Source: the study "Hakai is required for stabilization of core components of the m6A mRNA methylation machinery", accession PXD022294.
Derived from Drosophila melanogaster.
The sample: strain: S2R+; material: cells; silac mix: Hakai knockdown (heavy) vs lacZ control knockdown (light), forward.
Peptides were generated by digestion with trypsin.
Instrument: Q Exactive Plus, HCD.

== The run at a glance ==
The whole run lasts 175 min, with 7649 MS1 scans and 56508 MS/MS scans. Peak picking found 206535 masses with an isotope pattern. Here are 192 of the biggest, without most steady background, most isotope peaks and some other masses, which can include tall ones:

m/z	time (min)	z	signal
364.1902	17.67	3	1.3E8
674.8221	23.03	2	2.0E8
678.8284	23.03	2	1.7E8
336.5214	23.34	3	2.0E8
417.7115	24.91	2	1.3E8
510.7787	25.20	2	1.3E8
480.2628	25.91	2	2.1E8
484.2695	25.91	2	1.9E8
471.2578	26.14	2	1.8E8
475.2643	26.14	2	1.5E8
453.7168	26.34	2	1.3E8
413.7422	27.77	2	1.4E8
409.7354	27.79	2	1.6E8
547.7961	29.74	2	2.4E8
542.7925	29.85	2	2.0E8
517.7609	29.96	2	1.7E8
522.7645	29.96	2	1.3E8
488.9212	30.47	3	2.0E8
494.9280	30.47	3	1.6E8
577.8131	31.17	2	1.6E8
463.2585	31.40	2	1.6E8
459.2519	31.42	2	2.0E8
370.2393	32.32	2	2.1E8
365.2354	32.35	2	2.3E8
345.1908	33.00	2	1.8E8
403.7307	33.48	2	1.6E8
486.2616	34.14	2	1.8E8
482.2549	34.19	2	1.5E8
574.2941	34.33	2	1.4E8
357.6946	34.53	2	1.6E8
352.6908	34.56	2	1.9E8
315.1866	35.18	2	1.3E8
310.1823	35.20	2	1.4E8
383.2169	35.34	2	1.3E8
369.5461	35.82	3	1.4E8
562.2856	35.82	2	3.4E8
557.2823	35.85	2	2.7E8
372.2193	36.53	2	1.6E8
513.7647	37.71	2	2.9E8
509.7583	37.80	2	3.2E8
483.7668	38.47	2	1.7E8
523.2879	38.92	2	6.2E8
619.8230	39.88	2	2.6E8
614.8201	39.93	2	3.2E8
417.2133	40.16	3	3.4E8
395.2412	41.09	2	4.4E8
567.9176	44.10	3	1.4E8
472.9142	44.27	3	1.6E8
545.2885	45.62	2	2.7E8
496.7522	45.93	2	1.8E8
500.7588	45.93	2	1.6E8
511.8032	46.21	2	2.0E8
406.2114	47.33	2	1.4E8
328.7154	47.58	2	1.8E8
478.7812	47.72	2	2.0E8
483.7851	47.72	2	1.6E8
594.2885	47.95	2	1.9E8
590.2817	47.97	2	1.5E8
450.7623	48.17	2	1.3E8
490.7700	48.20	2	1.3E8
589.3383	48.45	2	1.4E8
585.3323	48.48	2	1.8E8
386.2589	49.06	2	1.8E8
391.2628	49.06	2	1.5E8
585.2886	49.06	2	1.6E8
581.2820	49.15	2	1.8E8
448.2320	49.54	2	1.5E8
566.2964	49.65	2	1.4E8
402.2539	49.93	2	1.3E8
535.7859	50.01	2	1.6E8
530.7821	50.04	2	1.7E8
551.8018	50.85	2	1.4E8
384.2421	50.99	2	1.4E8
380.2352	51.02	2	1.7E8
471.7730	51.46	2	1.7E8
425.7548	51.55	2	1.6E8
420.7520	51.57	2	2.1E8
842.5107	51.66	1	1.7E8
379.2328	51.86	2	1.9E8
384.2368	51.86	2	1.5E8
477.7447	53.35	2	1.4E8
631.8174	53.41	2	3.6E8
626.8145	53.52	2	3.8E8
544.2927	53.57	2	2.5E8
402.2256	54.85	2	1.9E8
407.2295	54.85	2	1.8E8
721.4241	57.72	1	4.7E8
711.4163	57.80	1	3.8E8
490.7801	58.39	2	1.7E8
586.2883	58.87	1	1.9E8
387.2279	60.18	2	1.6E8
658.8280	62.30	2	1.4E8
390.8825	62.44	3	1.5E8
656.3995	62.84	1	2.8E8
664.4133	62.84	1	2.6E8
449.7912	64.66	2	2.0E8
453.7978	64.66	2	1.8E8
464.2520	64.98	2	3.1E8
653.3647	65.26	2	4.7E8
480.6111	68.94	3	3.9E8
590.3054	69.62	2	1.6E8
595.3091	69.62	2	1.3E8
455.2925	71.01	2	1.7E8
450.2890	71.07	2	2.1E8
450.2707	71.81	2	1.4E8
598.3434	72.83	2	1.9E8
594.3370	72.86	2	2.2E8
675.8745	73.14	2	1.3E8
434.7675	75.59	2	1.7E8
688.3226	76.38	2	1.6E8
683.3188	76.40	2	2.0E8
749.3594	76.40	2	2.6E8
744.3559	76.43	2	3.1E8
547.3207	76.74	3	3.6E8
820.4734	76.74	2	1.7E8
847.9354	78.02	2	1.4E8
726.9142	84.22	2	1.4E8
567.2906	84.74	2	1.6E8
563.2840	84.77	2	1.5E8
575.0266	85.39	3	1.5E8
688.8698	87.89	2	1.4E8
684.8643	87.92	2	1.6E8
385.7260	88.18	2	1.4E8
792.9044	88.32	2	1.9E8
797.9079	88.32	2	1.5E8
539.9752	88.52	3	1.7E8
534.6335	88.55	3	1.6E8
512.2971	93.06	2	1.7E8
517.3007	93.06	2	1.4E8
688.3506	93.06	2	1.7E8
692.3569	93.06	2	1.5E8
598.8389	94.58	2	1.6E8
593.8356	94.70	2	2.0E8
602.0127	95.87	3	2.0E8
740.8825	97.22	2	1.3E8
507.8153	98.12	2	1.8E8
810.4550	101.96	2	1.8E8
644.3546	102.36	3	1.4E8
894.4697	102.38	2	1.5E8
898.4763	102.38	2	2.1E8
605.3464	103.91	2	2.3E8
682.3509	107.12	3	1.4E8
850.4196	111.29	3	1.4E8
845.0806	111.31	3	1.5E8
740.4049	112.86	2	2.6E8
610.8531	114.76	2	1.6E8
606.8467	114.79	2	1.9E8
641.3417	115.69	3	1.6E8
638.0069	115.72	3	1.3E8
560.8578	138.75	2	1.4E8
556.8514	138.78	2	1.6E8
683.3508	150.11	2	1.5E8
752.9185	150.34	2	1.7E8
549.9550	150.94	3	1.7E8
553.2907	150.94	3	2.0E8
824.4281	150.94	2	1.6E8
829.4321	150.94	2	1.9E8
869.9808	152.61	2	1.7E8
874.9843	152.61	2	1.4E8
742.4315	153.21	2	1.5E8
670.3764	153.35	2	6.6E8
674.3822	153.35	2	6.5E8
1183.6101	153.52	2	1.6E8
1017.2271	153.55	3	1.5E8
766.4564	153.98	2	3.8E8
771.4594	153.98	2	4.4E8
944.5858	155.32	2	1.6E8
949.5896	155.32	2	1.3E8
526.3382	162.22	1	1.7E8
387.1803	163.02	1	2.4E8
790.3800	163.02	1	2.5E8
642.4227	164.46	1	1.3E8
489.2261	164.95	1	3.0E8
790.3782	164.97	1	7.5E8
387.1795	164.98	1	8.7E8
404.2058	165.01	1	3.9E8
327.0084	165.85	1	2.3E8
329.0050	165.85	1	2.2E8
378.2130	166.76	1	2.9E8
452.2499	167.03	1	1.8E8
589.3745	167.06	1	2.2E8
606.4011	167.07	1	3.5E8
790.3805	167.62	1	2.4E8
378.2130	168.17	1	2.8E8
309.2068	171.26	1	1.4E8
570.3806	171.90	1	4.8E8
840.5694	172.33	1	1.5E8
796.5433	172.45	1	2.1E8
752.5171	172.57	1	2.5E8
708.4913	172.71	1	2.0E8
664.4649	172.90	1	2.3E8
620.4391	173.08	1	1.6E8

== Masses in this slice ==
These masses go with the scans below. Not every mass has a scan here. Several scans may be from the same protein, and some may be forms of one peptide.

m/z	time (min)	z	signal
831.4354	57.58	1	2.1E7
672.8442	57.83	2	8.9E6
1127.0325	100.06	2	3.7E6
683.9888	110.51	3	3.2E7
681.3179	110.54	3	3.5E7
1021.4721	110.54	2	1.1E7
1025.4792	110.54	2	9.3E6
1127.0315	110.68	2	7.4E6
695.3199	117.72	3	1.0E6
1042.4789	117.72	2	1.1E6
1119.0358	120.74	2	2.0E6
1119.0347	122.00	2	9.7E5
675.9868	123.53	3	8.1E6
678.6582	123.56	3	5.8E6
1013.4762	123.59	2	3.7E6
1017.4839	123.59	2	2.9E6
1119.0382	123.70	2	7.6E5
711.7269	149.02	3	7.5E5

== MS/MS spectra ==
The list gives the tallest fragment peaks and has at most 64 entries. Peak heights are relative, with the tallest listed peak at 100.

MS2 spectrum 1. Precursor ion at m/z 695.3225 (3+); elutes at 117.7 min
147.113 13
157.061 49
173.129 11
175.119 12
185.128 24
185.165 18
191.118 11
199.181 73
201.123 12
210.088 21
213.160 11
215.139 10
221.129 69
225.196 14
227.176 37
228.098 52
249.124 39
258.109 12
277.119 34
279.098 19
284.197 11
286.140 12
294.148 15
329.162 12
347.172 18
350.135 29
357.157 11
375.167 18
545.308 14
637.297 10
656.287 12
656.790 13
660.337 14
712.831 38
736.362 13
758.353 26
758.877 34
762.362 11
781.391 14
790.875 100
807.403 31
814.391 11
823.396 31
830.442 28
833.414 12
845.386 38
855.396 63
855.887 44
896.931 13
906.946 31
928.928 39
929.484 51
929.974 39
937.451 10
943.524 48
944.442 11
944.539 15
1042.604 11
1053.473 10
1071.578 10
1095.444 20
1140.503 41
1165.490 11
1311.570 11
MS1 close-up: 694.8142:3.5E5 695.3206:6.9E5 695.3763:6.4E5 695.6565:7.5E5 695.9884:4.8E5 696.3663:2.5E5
Matches:
  [Acetyl]-GGAFEGVIDDHVSPFGYM[Oxidation]K, 0.85
  something else, 0.15
From: AT21416p (Past1, Q8T8W3)
Fragment annotation: 147.113 y1; 157.061 b2; 210.088 b3-H2O; 228.098 b3; 277.119 y2-NH3; 286.140 int EGV; 294.148 y2; 347.172 a4; 357.157 b4-H2O; 375.167 b4; 656.287 y11++; 656.790 y11++ M+1; 712.831 y12++; 758.353 y6; 758.877 y14-CH4SO++; 762.362 y13++; 781.391 y7-CH4SO; 790.875 y14++; 823.396 y15-CH4SO++; 845.386 y7; 855.396 y15++; 896.931 y16-CH4SO++; 928.928 y16++; 1140.503 b11; 1311.570 y11

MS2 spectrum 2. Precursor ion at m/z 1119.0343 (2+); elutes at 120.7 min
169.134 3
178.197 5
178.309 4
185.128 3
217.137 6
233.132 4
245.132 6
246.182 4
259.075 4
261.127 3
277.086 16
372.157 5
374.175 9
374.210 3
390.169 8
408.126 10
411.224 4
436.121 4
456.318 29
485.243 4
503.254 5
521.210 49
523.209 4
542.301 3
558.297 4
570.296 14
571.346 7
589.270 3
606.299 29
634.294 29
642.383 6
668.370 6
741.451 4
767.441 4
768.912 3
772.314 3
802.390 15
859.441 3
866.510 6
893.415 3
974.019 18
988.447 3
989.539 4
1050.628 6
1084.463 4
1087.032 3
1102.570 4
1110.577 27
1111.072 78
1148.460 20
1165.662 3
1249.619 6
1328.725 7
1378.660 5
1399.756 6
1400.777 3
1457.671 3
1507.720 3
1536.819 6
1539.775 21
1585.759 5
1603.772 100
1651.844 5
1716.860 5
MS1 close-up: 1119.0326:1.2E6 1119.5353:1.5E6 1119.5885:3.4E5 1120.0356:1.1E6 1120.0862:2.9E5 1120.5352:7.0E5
Matches:
  LM[Oxidation]EMIPQEEMTM[Oxidation]VADPIVK, 0.50
  LMEM[Oxidation]IPQEEMTM[Oxidation]VADPIVK, 0.45
From: AT21416p (Past1, Q8T8W3)
Fragment annotation, taking the likeliest candidate: 217.137 int MI-CO; 233.132 a2; 245.132 int MI; 246.182 y2; 259.075 int M[Oxidation]E-H2O; 261.127 b2; 277.086 int M[Oxidation]E; 372.157 b3-H2O; 374.175 int EMI; 390.169 b3; 408.126 int M[Oxidation]EM; 456.318 y4; 521.210 b4; 570.296 b5-CH4SO; 571.346 y5; 606.299 a5; 634.294 b5; 642.383 y6; 741.451 y7; 802.390 y14++; 988.447 b8; 989.539 y9; 1087.032 parent-CH4SO++; 1102.570 y10-H2O; 1249.619 y11; 1378.660 y12; 1539.775 y14-CH4SO; 1585.759 y14-H2O; 1603.772 y14; 1716.860 y15

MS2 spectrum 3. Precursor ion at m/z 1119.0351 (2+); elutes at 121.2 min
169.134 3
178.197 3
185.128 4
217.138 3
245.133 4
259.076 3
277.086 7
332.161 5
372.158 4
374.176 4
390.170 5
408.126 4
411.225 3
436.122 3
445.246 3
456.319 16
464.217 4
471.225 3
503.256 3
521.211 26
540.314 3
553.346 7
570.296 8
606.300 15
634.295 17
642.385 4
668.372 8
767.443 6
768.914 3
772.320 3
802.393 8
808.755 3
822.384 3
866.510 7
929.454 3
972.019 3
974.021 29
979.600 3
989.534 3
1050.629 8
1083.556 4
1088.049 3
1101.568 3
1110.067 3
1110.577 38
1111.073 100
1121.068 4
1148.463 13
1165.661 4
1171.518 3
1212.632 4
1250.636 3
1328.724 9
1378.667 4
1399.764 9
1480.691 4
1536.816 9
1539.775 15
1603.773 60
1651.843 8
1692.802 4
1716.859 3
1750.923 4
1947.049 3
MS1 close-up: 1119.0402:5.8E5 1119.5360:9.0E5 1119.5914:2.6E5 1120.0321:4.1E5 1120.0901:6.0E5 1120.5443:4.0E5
Matches:
  LMEM[Oxidation]IPQEEMTM[Oxidation]VADPIVK, 0.65
  LM[Oxidation]EMIPQEEMTM[Oxidation]VADPIVK, 0.20
  something else, 0.15
From: AT21416p (Past1, Q8T8W3)
Fragment annotation, taking the likeliest candidate: 217.138 a2; 245.133 b2; 372.158 int EM[Oxidation]I-H2O; 374.176 b3; 390.170 int EM[Oxidation]I; 408.126 int MEM[Oxidation]; 456.319 y4; 521.211 b4; 570.296 b5-CH4SO; 606.300 a5; 634.295 b5; 642.385 y6; 802.393 y14++; 989.534 y9; 1378.667 y12; 1539.775 y14-CH4SO; 1603.773 y14; 1716.859 y15

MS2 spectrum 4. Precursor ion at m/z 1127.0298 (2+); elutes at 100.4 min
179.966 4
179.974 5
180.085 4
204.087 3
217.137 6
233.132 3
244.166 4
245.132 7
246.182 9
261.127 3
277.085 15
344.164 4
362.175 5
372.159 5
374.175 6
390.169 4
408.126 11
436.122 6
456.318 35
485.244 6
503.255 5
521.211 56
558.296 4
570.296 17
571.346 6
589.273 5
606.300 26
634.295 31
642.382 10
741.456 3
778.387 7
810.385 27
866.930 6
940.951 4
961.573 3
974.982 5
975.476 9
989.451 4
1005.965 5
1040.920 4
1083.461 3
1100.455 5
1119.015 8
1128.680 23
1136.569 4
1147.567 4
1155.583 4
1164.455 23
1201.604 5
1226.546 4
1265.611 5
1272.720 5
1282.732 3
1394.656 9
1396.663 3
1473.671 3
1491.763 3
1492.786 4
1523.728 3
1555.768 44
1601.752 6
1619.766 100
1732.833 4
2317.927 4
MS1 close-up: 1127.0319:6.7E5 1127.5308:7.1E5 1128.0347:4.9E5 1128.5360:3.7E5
Matches:
  LM[Oxidation]EMIPQEEM[Dioxidation]TMVADPIVK, 0.40
  LMEM[Oxidation]IPQEEMTM[Dioxidation]VADPIVK, 0.30
  LMEM[Oxidation]IPQEEM[Dioxidation]TMVADPIVK, 0.20
From: AT21416p (Past1, Q8T8W3)
Fragment annotation, taking the likeliest candidate: 217.137 int MI-CO; 233.132 a2; 245.132 int MI; 246.182 y2; 261.127 b2; 277.085 int M[Oxidation]E; 362.175 a3; 372.159 b3-H2O; 374.175 int EMI; 390.169 b3; 408.126 int M[Oxidation]EM; 456.318 y4; 521.211 b4; 570.296 b5-CH4SO; 571.346 y5; 606.300 a5; 634.295 b5; 642.382 y6; 741.456 y7; 810.385 y14++; 866.930 y15++; 1100.455 b9-NH3; 1136.569 y10; 1265.611 y11; 1394.656 y12; 1601.752 y14-H2O; 1619.766 y14

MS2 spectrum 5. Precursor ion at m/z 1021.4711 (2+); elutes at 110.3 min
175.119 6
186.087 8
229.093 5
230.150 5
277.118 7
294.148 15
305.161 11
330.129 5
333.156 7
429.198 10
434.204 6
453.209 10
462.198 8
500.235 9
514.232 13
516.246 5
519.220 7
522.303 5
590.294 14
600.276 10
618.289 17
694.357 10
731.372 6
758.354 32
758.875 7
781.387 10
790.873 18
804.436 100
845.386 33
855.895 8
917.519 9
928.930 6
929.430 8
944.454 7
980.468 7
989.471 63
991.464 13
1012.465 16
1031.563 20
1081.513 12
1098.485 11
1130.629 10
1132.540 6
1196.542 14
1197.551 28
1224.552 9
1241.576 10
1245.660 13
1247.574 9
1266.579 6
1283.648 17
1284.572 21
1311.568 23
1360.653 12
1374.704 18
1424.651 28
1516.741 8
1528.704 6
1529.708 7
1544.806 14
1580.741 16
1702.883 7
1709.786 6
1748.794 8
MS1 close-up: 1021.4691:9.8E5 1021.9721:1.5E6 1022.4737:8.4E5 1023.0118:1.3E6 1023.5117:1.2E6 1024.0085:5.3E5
Against scan 1, the neutral mass is about 42.02 Da lighter. The peaks in common include scan 1's y2, y6, y7, y11, y14++ and y16++. Moved by the same mass: scan 1's b4 to 333.156, b11 to 1098.485.
Matches:
  GGAFEGVIDDHVSPFGYM[Oxidation]K, 0.99
From: AT21416p (Past1, Q8T8W3)
Fragment annotation: 186.087 b3; 230.150 y2-CH4SO; 277.118 y2-NH3; 294.148 y2; 305.161 a4; 333.156 b4; 434.204 a5; 462.198 b5; 514.232 y4; 519.220 b6; 590.294 a7; 600.276 b7-H2O; 618.289 b7; 694.357 y6-CH4SO; 731.372 b8; 758.354 y6; 758.875 y14-CH4SO++; 781.387 y7-CH4SO; 790.873 y14++; 845.386 y7; 928.930 y16++; 929.430 y16++ M+1; 944.454 y8; 989.471 parent-CH4SO++; 1012.465 parent-H2O++; 1081.513 y9; 1098.485 b11; 1132.540 y10-CH4SO; 1196.542 y10; 1197.551 b12; 1247.574 y11-CH4SO; 1266.579 b13-H2O; 1311.568 y11; 1360.653 y12-CH4SO; 1424.651 y12; 1516.741 y14-CH4SO; 1528.704 b15; 1529.708 b15 M+1; 1580.741 y14; 1709.786 y15; 1748.794 b17

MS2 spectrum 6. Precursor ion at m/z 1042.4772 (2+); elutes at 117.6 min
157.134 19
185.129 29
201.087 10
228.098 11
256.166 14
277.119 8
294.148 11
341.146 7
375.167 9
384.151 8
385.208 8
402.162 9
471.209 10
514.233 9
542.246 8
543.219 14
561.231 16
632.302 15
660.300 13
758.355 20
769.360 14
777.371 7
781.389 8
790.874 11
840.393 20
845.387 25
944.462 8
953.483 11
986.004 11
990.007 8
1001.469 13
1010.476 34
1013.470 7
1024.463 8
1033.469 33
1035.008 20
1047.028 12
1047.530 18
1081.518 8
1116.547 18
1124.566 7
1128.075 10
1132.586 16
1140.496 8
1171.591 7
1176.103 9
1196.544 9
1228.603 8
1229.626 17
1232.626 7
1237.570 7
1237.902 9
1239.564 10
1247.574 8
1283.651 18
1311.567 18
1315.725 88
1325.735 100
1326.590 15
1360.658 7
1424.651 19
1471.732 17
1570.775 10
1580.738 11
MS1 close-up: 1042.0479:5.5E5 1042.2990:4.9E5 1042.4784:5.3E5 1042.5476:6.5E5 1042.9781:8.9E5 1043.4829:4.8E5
The same neutral mass as scan 1, in a different charge state and at about the same time. Shared peaks include that scan's b3, b4, b11, y2, y6, y7, y11 and y14++.
Matches:
  [Acetyl]-GGAFEGVIDDHVSPFGYM[Oxidation]K, 0.80
  something else, 0.20
From: AT21416p (Past1, Q8T8W3), if the peptide is right
Fragment annotation: 228.098 b3; 277.119 y2-NH3; 294.148 y2; 375.167 b4; 385.208 int GVID; 514.233 y4; 543.219 b6-H2O; 561.231 b6; 632.302 a7; 660.300 b7; 758.355 y6; 781.389 y7-CH4SO; 790.874 y14++; 845.387 y7; 944.462 y8; 1010.476 parent-CH4SO++; 1033.469 parent-H2O++; 1081.518 y9; 1140.496 b11; 1196.544 y10; 1239.564 b12; 1247.574 y11-CH4SO; 1311.567 y11; 1326.590 b13; 1360.658 y12-CH4SO; 1424.651 y12; 1580.738 y14

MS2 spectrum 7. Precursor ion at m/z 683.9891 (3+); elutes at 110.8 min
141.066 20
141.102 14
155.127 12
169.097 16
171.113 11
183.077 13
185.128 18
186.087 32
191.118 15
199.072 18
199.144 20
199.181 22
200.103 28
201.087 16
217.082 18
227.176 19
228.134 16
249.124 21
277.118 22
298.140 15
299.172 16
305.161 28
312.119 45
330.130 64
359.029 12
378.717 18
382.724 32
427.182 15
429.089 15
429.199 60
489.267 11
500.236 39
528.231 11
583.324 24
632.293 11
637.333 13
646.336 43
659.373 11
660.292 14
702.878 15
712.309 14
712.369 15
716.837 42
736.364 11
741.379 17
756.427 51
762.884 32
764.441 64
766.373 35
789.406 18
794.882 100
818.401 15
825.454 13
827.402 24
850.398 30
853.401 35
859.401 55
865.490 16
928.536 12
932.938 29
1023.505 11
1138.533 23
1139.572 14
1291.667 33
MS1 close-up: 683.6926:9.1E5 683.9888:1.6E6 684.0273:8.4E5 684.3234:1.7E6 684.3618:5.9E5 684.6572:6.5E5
Against scan 5, the neutral mass is about 8.02 Da heavier. The peaks in common include that scan's b3. Moved by the same mass, divided by the ion's charge: scan 5's y6 to 766.373, y7 to 853.401, y14++ to 794.882, y16++ to 932.938.
Matches:
  GGAFEGVIDDHVSPFGYM[Oxidation]K[Label:13C(6)15N(2)], 0.90
From: AT21416p (Past1, Q8T8W3)
Fragment annotation: 155.127 y1; 186.087 b3; 660.292 y11++; 716.837 y12++; 762.884 y14-CH4SO++; 766.373 y6; 789.406 y7-CH4SO; 794.882 y14++; 827.402 y15-CH4SO++; 850.398 y15-H2O++; 853.401 y7; 859.401 y15++; 932.938 y16++

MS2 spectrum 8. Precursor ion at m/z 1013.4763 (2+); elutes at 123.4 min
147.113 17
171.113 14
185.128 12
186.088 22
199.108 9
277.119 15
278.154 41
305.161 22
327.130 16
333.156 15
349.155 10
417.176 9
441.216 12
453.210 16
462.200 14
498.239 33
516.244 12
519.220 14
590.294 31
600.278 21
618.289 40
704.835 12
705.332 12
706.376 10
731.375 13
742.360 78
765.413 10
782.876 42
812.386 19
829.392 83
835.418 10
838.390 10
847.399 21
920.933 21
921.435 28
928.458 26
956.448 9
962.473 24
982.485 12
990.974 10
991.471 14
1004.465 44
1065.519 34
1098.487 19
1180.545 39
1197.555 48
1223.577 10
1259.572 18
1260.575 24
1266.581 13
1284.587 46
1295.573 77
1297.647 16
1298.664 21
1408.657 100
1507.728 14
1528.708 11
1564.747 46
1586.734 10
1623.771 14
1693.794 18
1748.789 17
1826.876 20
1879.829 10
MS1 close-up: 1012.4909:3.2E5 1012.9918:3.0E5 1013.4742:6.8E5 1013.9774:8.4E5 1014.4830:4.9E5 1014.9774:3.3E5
Against scan 5, the neutral mass is about 15.99 Da lighter. Recurring here: scan 5's b5, b6, b7, b8, b11, b12, b15 and b17. Moved by the same mass: that scan's y2 to 278.154, y4 to 498.239, y6 to 742.360, y7 to 829.392, y8 to 928.458.
Matches:
  GGAFEGVIDDHVSPFGYMK, 0.99
From: AT21416p (Past1, Q8T8W3)
Fragment annotation: 147.113 y1; 186.088 b3; 277.119 int FE; 278.154 y2; 305.161 a4; 333.156 b4; 441.216 y3; 462.200 b5; 498.239 y4; 519.220 b6; 590.294 a7; 600.278 b7-H2O; 618.289 b7; 704.835 y12++; 705.332 y12++ M+1; 731.375 b8; 742.360 y6; 782.876 y14++; 829.392 y7; 838.390 y15-H2O++; 847.399 y15++; 920.933 y16++; 921.435 y16++ M+1; 928.458 y8; 956.448 y17++; 1004.465 parent-H2O++; 1065.519 y9; 1098.487 b11; 1180.545 y10; 1197.555 b12; 1266.581 b13-H2O; 1284.587 b13; 1295.573 y11; 1408.657 y12; 1507.728 y13; 1528.708 b15; 1564.747 y14; 1693.794 y15; 1748.789 b17; 1879.829 b18

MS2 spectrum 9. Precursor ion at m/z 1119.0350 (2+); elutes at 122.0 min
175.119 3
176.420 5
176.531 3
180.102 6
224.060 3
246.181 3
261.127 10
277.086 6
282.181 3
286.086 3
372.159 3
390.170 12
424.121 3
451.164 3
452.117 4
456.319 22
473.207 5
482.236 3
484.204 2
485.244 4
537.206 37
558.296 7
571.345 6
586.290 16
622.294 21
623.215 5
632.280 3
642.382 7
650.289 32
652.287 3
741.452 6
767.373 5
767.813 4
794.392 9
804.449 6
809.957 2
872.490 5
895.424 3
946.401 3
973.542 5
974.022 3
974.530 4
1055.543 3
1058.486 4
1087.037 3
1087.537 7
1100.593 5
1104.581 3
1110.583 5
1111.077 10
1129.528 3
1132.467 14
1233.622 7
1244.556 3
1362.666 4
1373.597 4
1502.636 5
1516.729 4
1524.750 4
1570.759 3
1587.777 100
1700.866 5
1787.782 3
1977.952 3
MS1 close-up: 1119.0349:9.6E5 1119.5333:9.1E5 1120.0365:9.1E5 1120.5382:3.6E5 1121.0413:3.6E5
Matches:
  LM[Oxidation]EM[Oxidation]IPQEEMTMVADPIVK, 0.99
From: AT21416p (Past1, Q8T8W3)
Fragment annotation: 246.181 y2; 261.127 b2; 277.086 int M[Oxidation]E; 372.159 b3-H2O; 390.170 b3; 424.121 int M[Oxidation]EM[Oxidation]; 456.319 y4; 473.207 b4-CH4SO; 484.204 int PQEE; 537.206 b4; 571.345 y5; 586.290 b5-CH4SO; 622.294 a5; 632.280 b5-H2O; 642.382 y6; 650.289 b5; 741.452 y7; 794.392 y14++; 872.490 y8; 973.542 y9; 1087.037 parent-CH4SO++; 1087.537 parent-CH4SO++ M+1; 1104.581 y10; 1233.622 y11; 1362.666 y12; 1570.759 y14-NH3; 1587.777 y14; 1700.866 y15

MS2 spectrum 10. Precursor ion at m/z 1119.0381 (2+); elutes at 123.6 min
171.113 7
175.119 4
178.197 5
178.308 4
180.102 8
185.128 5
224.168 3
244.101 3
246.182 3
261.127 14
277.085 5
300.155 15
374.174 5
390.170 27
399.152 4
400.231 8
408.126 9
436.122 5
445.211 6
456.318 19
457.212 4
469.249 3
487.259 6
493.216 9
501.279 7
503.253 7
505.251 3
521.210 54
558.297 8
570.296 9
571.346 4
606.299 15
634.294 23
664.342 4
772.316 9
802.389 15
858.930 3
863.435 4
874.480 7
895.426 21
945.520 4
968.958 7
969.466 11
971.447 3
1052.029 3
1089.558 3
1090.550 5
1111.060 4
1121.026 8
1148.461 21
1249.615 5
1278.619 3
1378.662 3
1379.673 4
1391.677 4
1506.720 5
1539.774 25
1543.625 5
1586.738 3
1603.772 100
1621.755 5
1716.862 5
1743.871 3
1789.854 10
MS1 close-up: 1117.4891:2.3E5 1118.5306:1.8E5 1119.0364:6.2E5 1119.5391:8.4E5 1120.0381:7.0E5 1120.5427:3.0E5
Same precursor as scan 9, but 2 min later. A modification may sit on another residue here, which would move the fragments between the two sites. Shared peaks include scan 9's b2, b3, y2, y4 and y5.
Matches:
  LM[Oxidation]EMIPQEEMTM[Oxidation]VADPIVK, 0.50
  LM[Oxidation]EMIPQEEM[Oxidation]TMVADPIVK, 0.45
From: AT21416p (Past1, Q8T8W3)
Fragment annotation, taking the likeliest candidate: 246.182 y2; 261.127 b2; 277.085 int M[Oxidation]E; 374.174 int EMI; 390.170 b3; 408.126 int M[Oxidation]EM; 456.318 y4; 457.212 b4-CH4SO; 493.216 a4; 521.210 b4; 570.296 b5-CH4SO; 571.346 y5; 606.299 a5; 634.294 b5; 802.389 y14++; 858.930 y15++; 1249.615 y11; 1378.662 y12; 1379.673 y12 M+1; 1506.720 y13; 1539.774 y14-CH4SO; 1586.738 y14-NH3; 1603.772 y14; 1716.862 y15
Apparently also in the isolation window: GIEFPANDLDAM[Oxidation]APIYTPQR [z=2] - 171.113 b2; 175.119 y1; 300.155 b3; 400.231 y3; 501.279 y4; 664.342 y5; 874.480 y7; 945.520 y8; 1278.619 y11

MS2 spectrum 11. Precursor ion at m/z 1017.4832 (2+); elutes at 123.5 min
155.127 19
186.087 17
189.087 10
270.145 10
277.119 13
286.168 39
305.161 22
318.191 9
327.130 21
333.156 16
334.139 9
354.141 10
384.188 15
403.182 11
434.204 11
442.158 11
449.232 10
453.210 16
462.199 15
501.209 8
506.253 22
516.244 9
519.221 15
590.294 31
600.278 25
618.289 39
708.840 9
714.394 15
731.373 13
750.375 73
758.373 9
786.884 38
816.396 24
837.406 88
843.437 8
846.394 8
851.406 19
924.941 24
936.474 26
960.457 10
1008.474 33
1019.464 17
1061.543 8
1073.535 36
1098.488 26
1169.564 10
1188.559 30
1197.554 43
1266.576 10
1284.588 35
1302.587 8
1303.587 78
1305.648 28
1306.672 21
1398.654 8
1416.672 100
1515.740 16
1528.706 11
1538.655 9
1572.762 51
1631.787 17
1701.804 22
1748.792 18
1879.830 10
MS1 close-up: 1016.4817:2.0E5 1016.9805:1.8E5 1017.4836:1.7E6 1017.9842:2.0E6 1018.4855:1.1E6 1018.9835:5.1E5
Compared with scan 8, this peptide measures about 8.01 Da heavier. Recurring here: scan 8's b7, b8, b11, b12, b13, b15, b17 and b18. Shifted by that mass: that scan's y1 to 155.127, y2 to 286.168, y3 to 449.232, y4 to 506.253, y6 to 750.375.
Matches:
  GGAFEGVIDDHVSPFGYMK[Label:13C(6)15N(2)], 0.99
From: AT21416p (Past1, Q8T8W3)
Fragment annotation: 155.127 y1; 186.087 b3; 277.119 int FE; 286.168 y2; 305.161 a4; 333.156 b4; 334.139 int FEG; 434.204 a5; 449.232 y3; 462.199 b5; 501.209 b6-H2O; 506.253 y4; 519.221 b6; 590.294 a7; 600.278 b7-H2O; 618.289 b7; 708.840 y12++; 731.373 b8; 750.375 y6; 758.373 y13++; 786.884 y14++; 837.406 y7; 846.394 b9; 851.406 y15++; 924.941 y16++; 936.474 y8; 960.457 y17++; 1008.474 parent-H2O++; 1073.535 y9; 1098.488 b11; 1169.564 a12; 1188.559 y10; 1197.554 b12; 1266.576 b13-H2O; 1284.588 b13; 1303.587 y11; 1398.654 y12-H2O; 1416.672 y12; 1515.740 y13; 1528.706 b15; 1572.762 y14; 1701.804 y15; 1748.792 b17; 1879.830 b18

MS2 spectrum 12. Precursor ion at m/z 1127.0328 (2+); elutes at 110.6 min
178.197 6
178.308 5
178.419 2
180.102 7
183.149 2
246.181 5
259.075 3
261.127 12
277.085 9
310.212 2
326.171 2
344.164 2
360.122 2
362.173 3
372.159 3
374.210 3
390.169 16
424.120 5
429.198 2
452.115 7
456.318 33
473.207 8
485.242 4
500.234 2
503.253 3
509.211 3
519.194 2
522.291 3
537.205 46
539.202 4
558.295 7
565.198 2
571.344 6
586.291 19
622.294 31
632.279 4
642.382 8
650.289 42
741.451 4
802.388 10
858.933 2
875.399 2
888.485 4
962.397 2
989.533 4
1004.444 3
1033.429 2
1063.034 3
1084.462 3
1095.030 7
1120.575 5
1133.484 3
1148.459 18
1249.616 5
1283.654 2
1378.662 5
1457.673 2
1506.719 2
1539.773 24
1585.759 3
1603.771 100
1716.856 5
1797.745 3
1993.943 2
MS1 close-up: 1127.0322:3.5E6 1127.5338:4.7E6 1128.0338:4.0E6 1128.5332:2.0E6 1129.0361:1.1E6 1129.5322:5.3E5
Compared with scan 9, this peptide measures about 16.00 Da heavier. Shared peaks include that scan's b4, b5, y2, y4, y5, y6 and y7. Shifted by that mass: scan 9's y8 to 888.485, y9 to 989.533, y10 to 1120.575, y11 to 1249.616, y12 to 1378.662.
Matches:
  LMEM[Dioxidation]IPQEEMTM[Oxidation]VADPIVK, 0.75
  LM[Dioxidation]EMIPQEEMTM[Oxidation]VADPIVK, 0.15
From: AT21416p (Past1, Q8T8W3)
Fragment annotation, taking the likeliest candidate: 246.181 y2; 310.212 int PIV; 326.171 int DPI; 424.120 int MEM[Dioxidation]; 456.318 y4; 509.211 a4; 519.194 b4-H2O; 537.205 b4; 571.344 y5; 622.294 a5; 632.279 b5-H2O; 642.382 y6; 650.289 b5; 741.451 y7; 802.388 y14++; 858.933 y15++; 875.399 b7; 888.485 y8; 989.533 y9; 1004.444 b8; 1095.030 parent-CH4SO++; 1120.575 y10; 1133.484 b9; 1249.616 y11; 1378.662 y12; 1506.719 y13; 1539.773 y14-CH4SO; 1585.759 y14-H2O; 1603.771 y14; 1716.856 y15; 1797.745 b15

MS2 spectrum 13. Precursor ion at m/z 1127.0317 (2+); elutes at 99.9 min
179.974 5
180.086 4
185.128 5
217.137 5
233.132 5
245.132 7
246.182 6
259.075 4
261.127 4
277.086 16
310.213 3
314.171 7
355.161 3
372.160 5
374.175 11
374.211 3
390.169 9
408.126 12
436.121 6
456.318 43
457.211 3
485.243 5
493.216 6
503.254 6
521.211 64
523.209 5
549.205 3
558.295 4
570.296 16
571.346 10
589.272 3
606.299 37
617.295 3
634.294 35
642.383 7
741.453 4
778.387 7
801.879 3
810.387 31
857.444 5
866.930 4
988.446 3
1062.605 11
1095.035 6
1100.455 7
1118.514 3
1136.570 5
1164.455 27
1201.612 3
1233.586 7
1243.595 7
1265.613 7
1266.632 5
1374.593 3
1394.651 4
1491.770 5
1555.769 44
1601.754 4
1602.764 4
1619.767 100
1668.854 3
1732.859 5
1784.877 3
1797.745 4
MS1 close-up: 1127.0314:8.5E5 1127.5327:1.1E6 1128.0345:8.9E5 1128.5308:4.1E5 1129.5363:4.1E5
Matches:
  LM[Oxidation]EMIPQEEM[Dioxidation]TMVADPIVK, 0.35
  LMEM[Oxidation]IPQEEMTM[Dioxidation]VADPIVK, 0.30
  LMEM[Oxidation]IPQEEM[Dioxidation]TMVADPIVK, 0.20
From: AT21416p (Past1, Q8T8W3)
Fragment annotation, taking the likeliest candidate: 217.137 int MI-CO; 233.132 a2; 245.132 int MI; 246.182 y2; 259.075 int M[Oxidation]E-H2O; 261.127 b2; 277.086 int M[Oxidation]E; 310.213 int PIV; 355.161 int PQE; 372.160 b3-H2O; 374.175 int EMI; 390.169 b3; 408.126 int M[Oxidation]EM; 456.318 y4; 457.211 b4-CH4SO; 493.216 a4; 521.211 b4; 570.296 b5-CH4SO; 571.346 y5; 606.299 a5; 634.294 b5; 642.383 y6; 741.453 y7; 801.879 y14-NH3++; 810.387 y14++; 866.930 y15++; 988.446 b8; 1095.035 parent-CH4SO++; 1100.455 b9-NH3; 1118.514 parent-NH3++; 1136.570 y10; 1265.613 y11; 1394.651 y12; 1601.754 y14-H2O; 1602.764 y14-H2O M+1; 1619.767 y14; 1732.859 y15; 1797.745 b15

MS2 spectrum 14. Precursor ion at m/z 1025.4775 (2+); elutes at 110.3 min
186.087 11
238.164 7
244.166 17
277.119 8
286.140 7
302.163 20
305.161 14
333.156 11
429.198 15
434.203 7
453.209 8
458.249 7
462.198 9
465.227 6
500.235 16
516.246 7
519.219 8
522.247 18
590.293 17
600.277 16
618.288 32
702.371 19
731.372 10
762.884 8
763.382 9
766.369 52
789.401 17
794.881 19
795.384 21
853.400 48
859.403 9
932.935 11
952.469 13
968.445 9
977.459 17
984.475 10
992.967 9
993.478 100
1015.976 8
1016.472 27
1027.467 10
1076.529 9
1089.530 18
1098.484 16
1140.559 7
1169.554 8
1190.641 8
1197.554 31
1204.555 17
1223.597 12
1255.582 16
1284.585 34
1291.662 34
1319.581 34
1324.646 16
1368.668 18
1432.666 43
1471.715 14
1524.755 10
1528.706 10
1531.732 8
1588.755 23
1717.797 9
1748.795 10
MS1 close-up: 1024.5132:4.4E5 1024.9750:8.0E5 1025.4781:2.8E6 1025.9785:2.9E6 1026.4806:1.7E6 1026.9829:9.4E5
Same neutral mass as scan 7, at another charge and at about the same time. The peaks in common include that scan's b3, y6, y7, y14++, y15++ and y16++.
Matches:
  GGAFEGVIDDHVSPFGYM[Oxidation]K[Label:13C(6)15N(2)], 0.99
From: AT21416p (Past1, Q8T8W3)
Fragment annotation: 186.087 b3; 238.164 y2-CH4SO; 277.119 int FE; 286.140 int EGV; 302.163 y2; 305.161 a4; 333.156 b4; 434.203 a5; 458.249 y4-CH4SO; 462.198 b5; 465.227 y3; 519.219 b6; 522.247 y4; 590.293 a7; 600.277 b7-H2O; 618.288 b7; 702.371 y6-CH4SO; 731.372 b8; 762.884 y14-CH4SO++; 763.382 y14-CH4SO++ M+1; 766.369 y6; 789.401 y7-CH4SO; 794.881 y14++; 795.384 y14++ M+1; 853.400 y7; 859.403 y15++; 932.935 y16++; 952.469 y8; 993.478 parent-CH4SO++; 1016.472 parent-H2O++; 1089.530 y9; 1098.484 b11; 1140.559 y10-CH4SO; 1169.554 a12; 1197.554 b12; 1204.555 y10; 1255.582 y11-CH4SO; 1284.585 b13; 1319.581 y11; 1368.668 y12-CH4SO; 1432.666 y12; 1524.755 y14-CH4SO; 1528.706 b15; 1531.732 y13; 1588.755 y14; 1717.797 y15; 1748.795 b17

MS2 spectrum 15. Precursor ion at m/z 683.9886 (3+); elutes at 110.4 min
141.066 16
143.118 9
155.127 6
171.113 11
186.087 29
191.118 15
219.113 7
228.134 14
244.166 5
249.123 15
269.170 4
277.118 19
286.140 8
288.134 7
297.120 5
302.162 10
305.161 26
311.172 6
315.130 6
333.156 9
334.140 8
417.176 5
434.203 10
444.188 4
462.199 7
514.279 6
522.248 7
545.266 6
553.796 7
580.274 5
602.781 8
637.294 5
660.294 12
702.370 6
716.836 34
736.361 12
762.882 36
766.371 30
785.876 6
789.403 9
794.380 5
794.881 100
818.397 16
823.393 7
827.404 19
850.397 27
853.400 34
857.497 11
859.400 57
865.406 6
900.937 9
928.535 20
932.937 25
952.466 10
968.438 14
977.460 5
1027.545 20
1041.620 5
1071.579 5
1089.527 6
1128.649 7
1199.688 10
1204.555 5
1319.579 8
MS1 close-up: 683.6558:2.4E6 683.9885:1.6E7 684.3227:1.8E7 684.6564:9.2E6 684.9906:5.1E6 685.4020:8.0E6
The same precursor as scan 7 and at about the same time. The peaks in common include that scan's y1, y6, y7, y11++, y12++, y14++, y15++ and y16++.
Matches:
  GGAFEGVIDDHVSPFGYM[Oxidation]K[Label:13C(6)15N(2)], 0.99
From: AT21416p (Past1, Q8T8W3)
Fragment annotation: 155.127 y1; 186.087 b3; 191.118 int AF-CO; 219.113 int AF; 249.123 int FE-CO; 277.118 int FE; 286.140 int EGV; 302.162 y2; 305.161 a4; 333.156 b4; 334.140 int FEG; 434.203 a5; 444.188 b5-H2O; 462.199 b5; 522.248 y4; 545.266 y9++; 602.781 y10++; 660.294 y11++; 702.370 y6-CH4SO; 716.836 y12++; 762.882 y14-CH4SO++; 766.371 y6; 785.876 y14-H2O++; 789.403 y7-CH4SO; 794.881 y14++; 827.404 y15-CH4SO++; 850.397 y15-H2O++; 853.400 y7; 859.400 y15++; 900.937 y16-CH4SO++; 932.937 y16++; 952.466 y8; 1089.527 y9; 1204.555 y10; 1319.579 y11

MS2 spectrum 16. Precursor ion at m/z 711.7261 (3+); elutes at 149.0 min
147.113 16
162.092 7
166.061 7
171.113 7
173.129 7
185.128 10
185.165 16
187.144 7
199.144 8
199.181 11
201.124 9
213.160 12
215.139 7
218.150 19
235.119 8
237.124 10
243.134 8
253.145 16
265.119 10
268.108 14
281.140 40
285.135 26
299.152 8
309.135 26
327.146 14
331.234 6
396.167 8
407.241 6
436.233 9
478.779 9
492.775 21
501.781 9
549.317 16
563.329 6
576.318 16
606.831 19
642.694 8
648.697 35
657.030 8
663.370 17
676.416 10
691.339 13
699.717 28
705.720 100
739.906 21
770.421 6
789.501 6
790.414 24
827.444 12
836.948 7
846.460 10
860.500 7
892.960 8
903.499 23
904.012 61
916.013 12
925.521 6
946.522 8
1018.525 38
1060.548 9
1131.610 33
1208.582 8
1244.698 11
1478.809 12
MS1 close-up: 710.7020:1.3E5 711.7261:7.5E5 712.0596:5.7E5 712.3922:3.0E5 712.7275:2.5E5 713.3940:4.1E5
Matches:
  [Acetyl]-FHSLKPHLLDIVDNMLAK, 0.75
  something else, 0.25
From: AT21416p (Past1, Q8T8W3), if the peptide is right
Fragment annotation: 147.113 y1; 162.092 a1; 185.128 int LA; 185.165 int IV-CO; 201.124 y2-NH3; 213.160 int IV; 218.150 y2; 235.119 int PH; 299.152 a2; 309.135 b2-H2O; 327.146 b2; 331.234 y3; 396.167 b3-H2O; 436.233 b7-H2O++; 492.775 b8-H2O++; 501.781 b8++; 549.317 b9-H2O++; 576.318 y5; 606.831 b10-H2O++; 648.697 y17+++; 663.370 b11-H2O++; 691.339 y6; 705.720 parent-H2O+++; 739.906 y13++; 770.421 b13-H2O++; 790.414 y7; 827.444 b14-H2O++; 860.500 y15++; 892.960 b15-H2O++; 903.499 y8; 904.012 y16++; 1018.525 y9; 1131.610 y10; 1244.698 y11; 1478.809 y13

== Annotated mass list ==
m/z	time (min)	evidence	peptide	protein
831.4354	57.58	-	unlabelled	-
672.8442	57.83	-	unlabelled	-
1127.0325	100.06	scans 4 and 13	LM[Oxidation]EMIPQEEM[Dioxidation]TMVADPIVK (site uncertain)	Past1
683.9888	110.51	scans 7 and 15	GGAFEGVIDDHVSPFGYM[Oxidation]K[Label:13C(6)15N(2)]	Past1
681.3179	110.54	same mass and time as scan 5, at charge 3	GGAFEGVIDDHVSPFGYM[Oxidation]K	Past1
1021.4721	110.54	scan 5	GGAFEGVIDDHVSPFGYM[Oxidation]K	Past1
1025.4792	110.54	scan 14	GGAFEGVIDDHVSPFGYM[Oxidation]K[Label:13C(6)15N(2)]	Past1
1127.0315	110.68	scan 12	LMEM[Dioxidation]IPQEEMTM[Oxidation]VADPIVK (site uncertain)	Past1
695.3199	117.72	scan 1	[Acetyl]-GGAFEGVIDDHVSPFGYM[Oxidation]K	Past1
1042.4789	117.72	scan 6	[Acetyl]-GGAFEGVIDDHVSPFGYM[Oxidation]K (uncertain)	Past1, if the peptide is right
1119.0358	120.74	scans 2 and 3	LMEM[Oxidation]IPQEEMTM[Oxidation]VADPIVK (site uncertain)	Past1
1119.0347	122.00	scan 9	LM[Oxidation]EM[Oxidation]IPQEEMTMVADPIVK	Past1
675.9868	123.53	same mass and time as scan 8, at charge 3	GGAFEGVIDDHVSPFGYMK	Past1
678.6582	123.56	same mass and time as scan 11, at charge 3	GGAFEGVIDDHVSPFGYMK[Label:13C(6)15N(2)]	Past1
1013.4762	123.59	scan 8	GGAFEGVIDDHVSPFGYMK	Past1
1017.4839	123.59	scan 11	GGAFEGVIDDHVSPFGYMK[Label:13C(6)15N(2)]	Past1
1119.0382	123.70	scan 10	LM[Oxidation]EMIPQEEMTM[Oxidation]VADPIVK (site uncertain)	Past1
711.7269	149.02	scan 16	[Acetyl]-FHSLKPHLLDIVDNMLAK (uncertain)	Past1, if the peptide is right

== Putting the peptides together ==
- Scans 1, 2, 3, 4, 5, 7, 8, 9, 10, 11, 12, 13, 14 and 15: 2 peptides of AT21416p (Past1, Q8T8W3). These scans cover residues 396-433 of its 540 residues. Scans 6 and 16 may belong here too.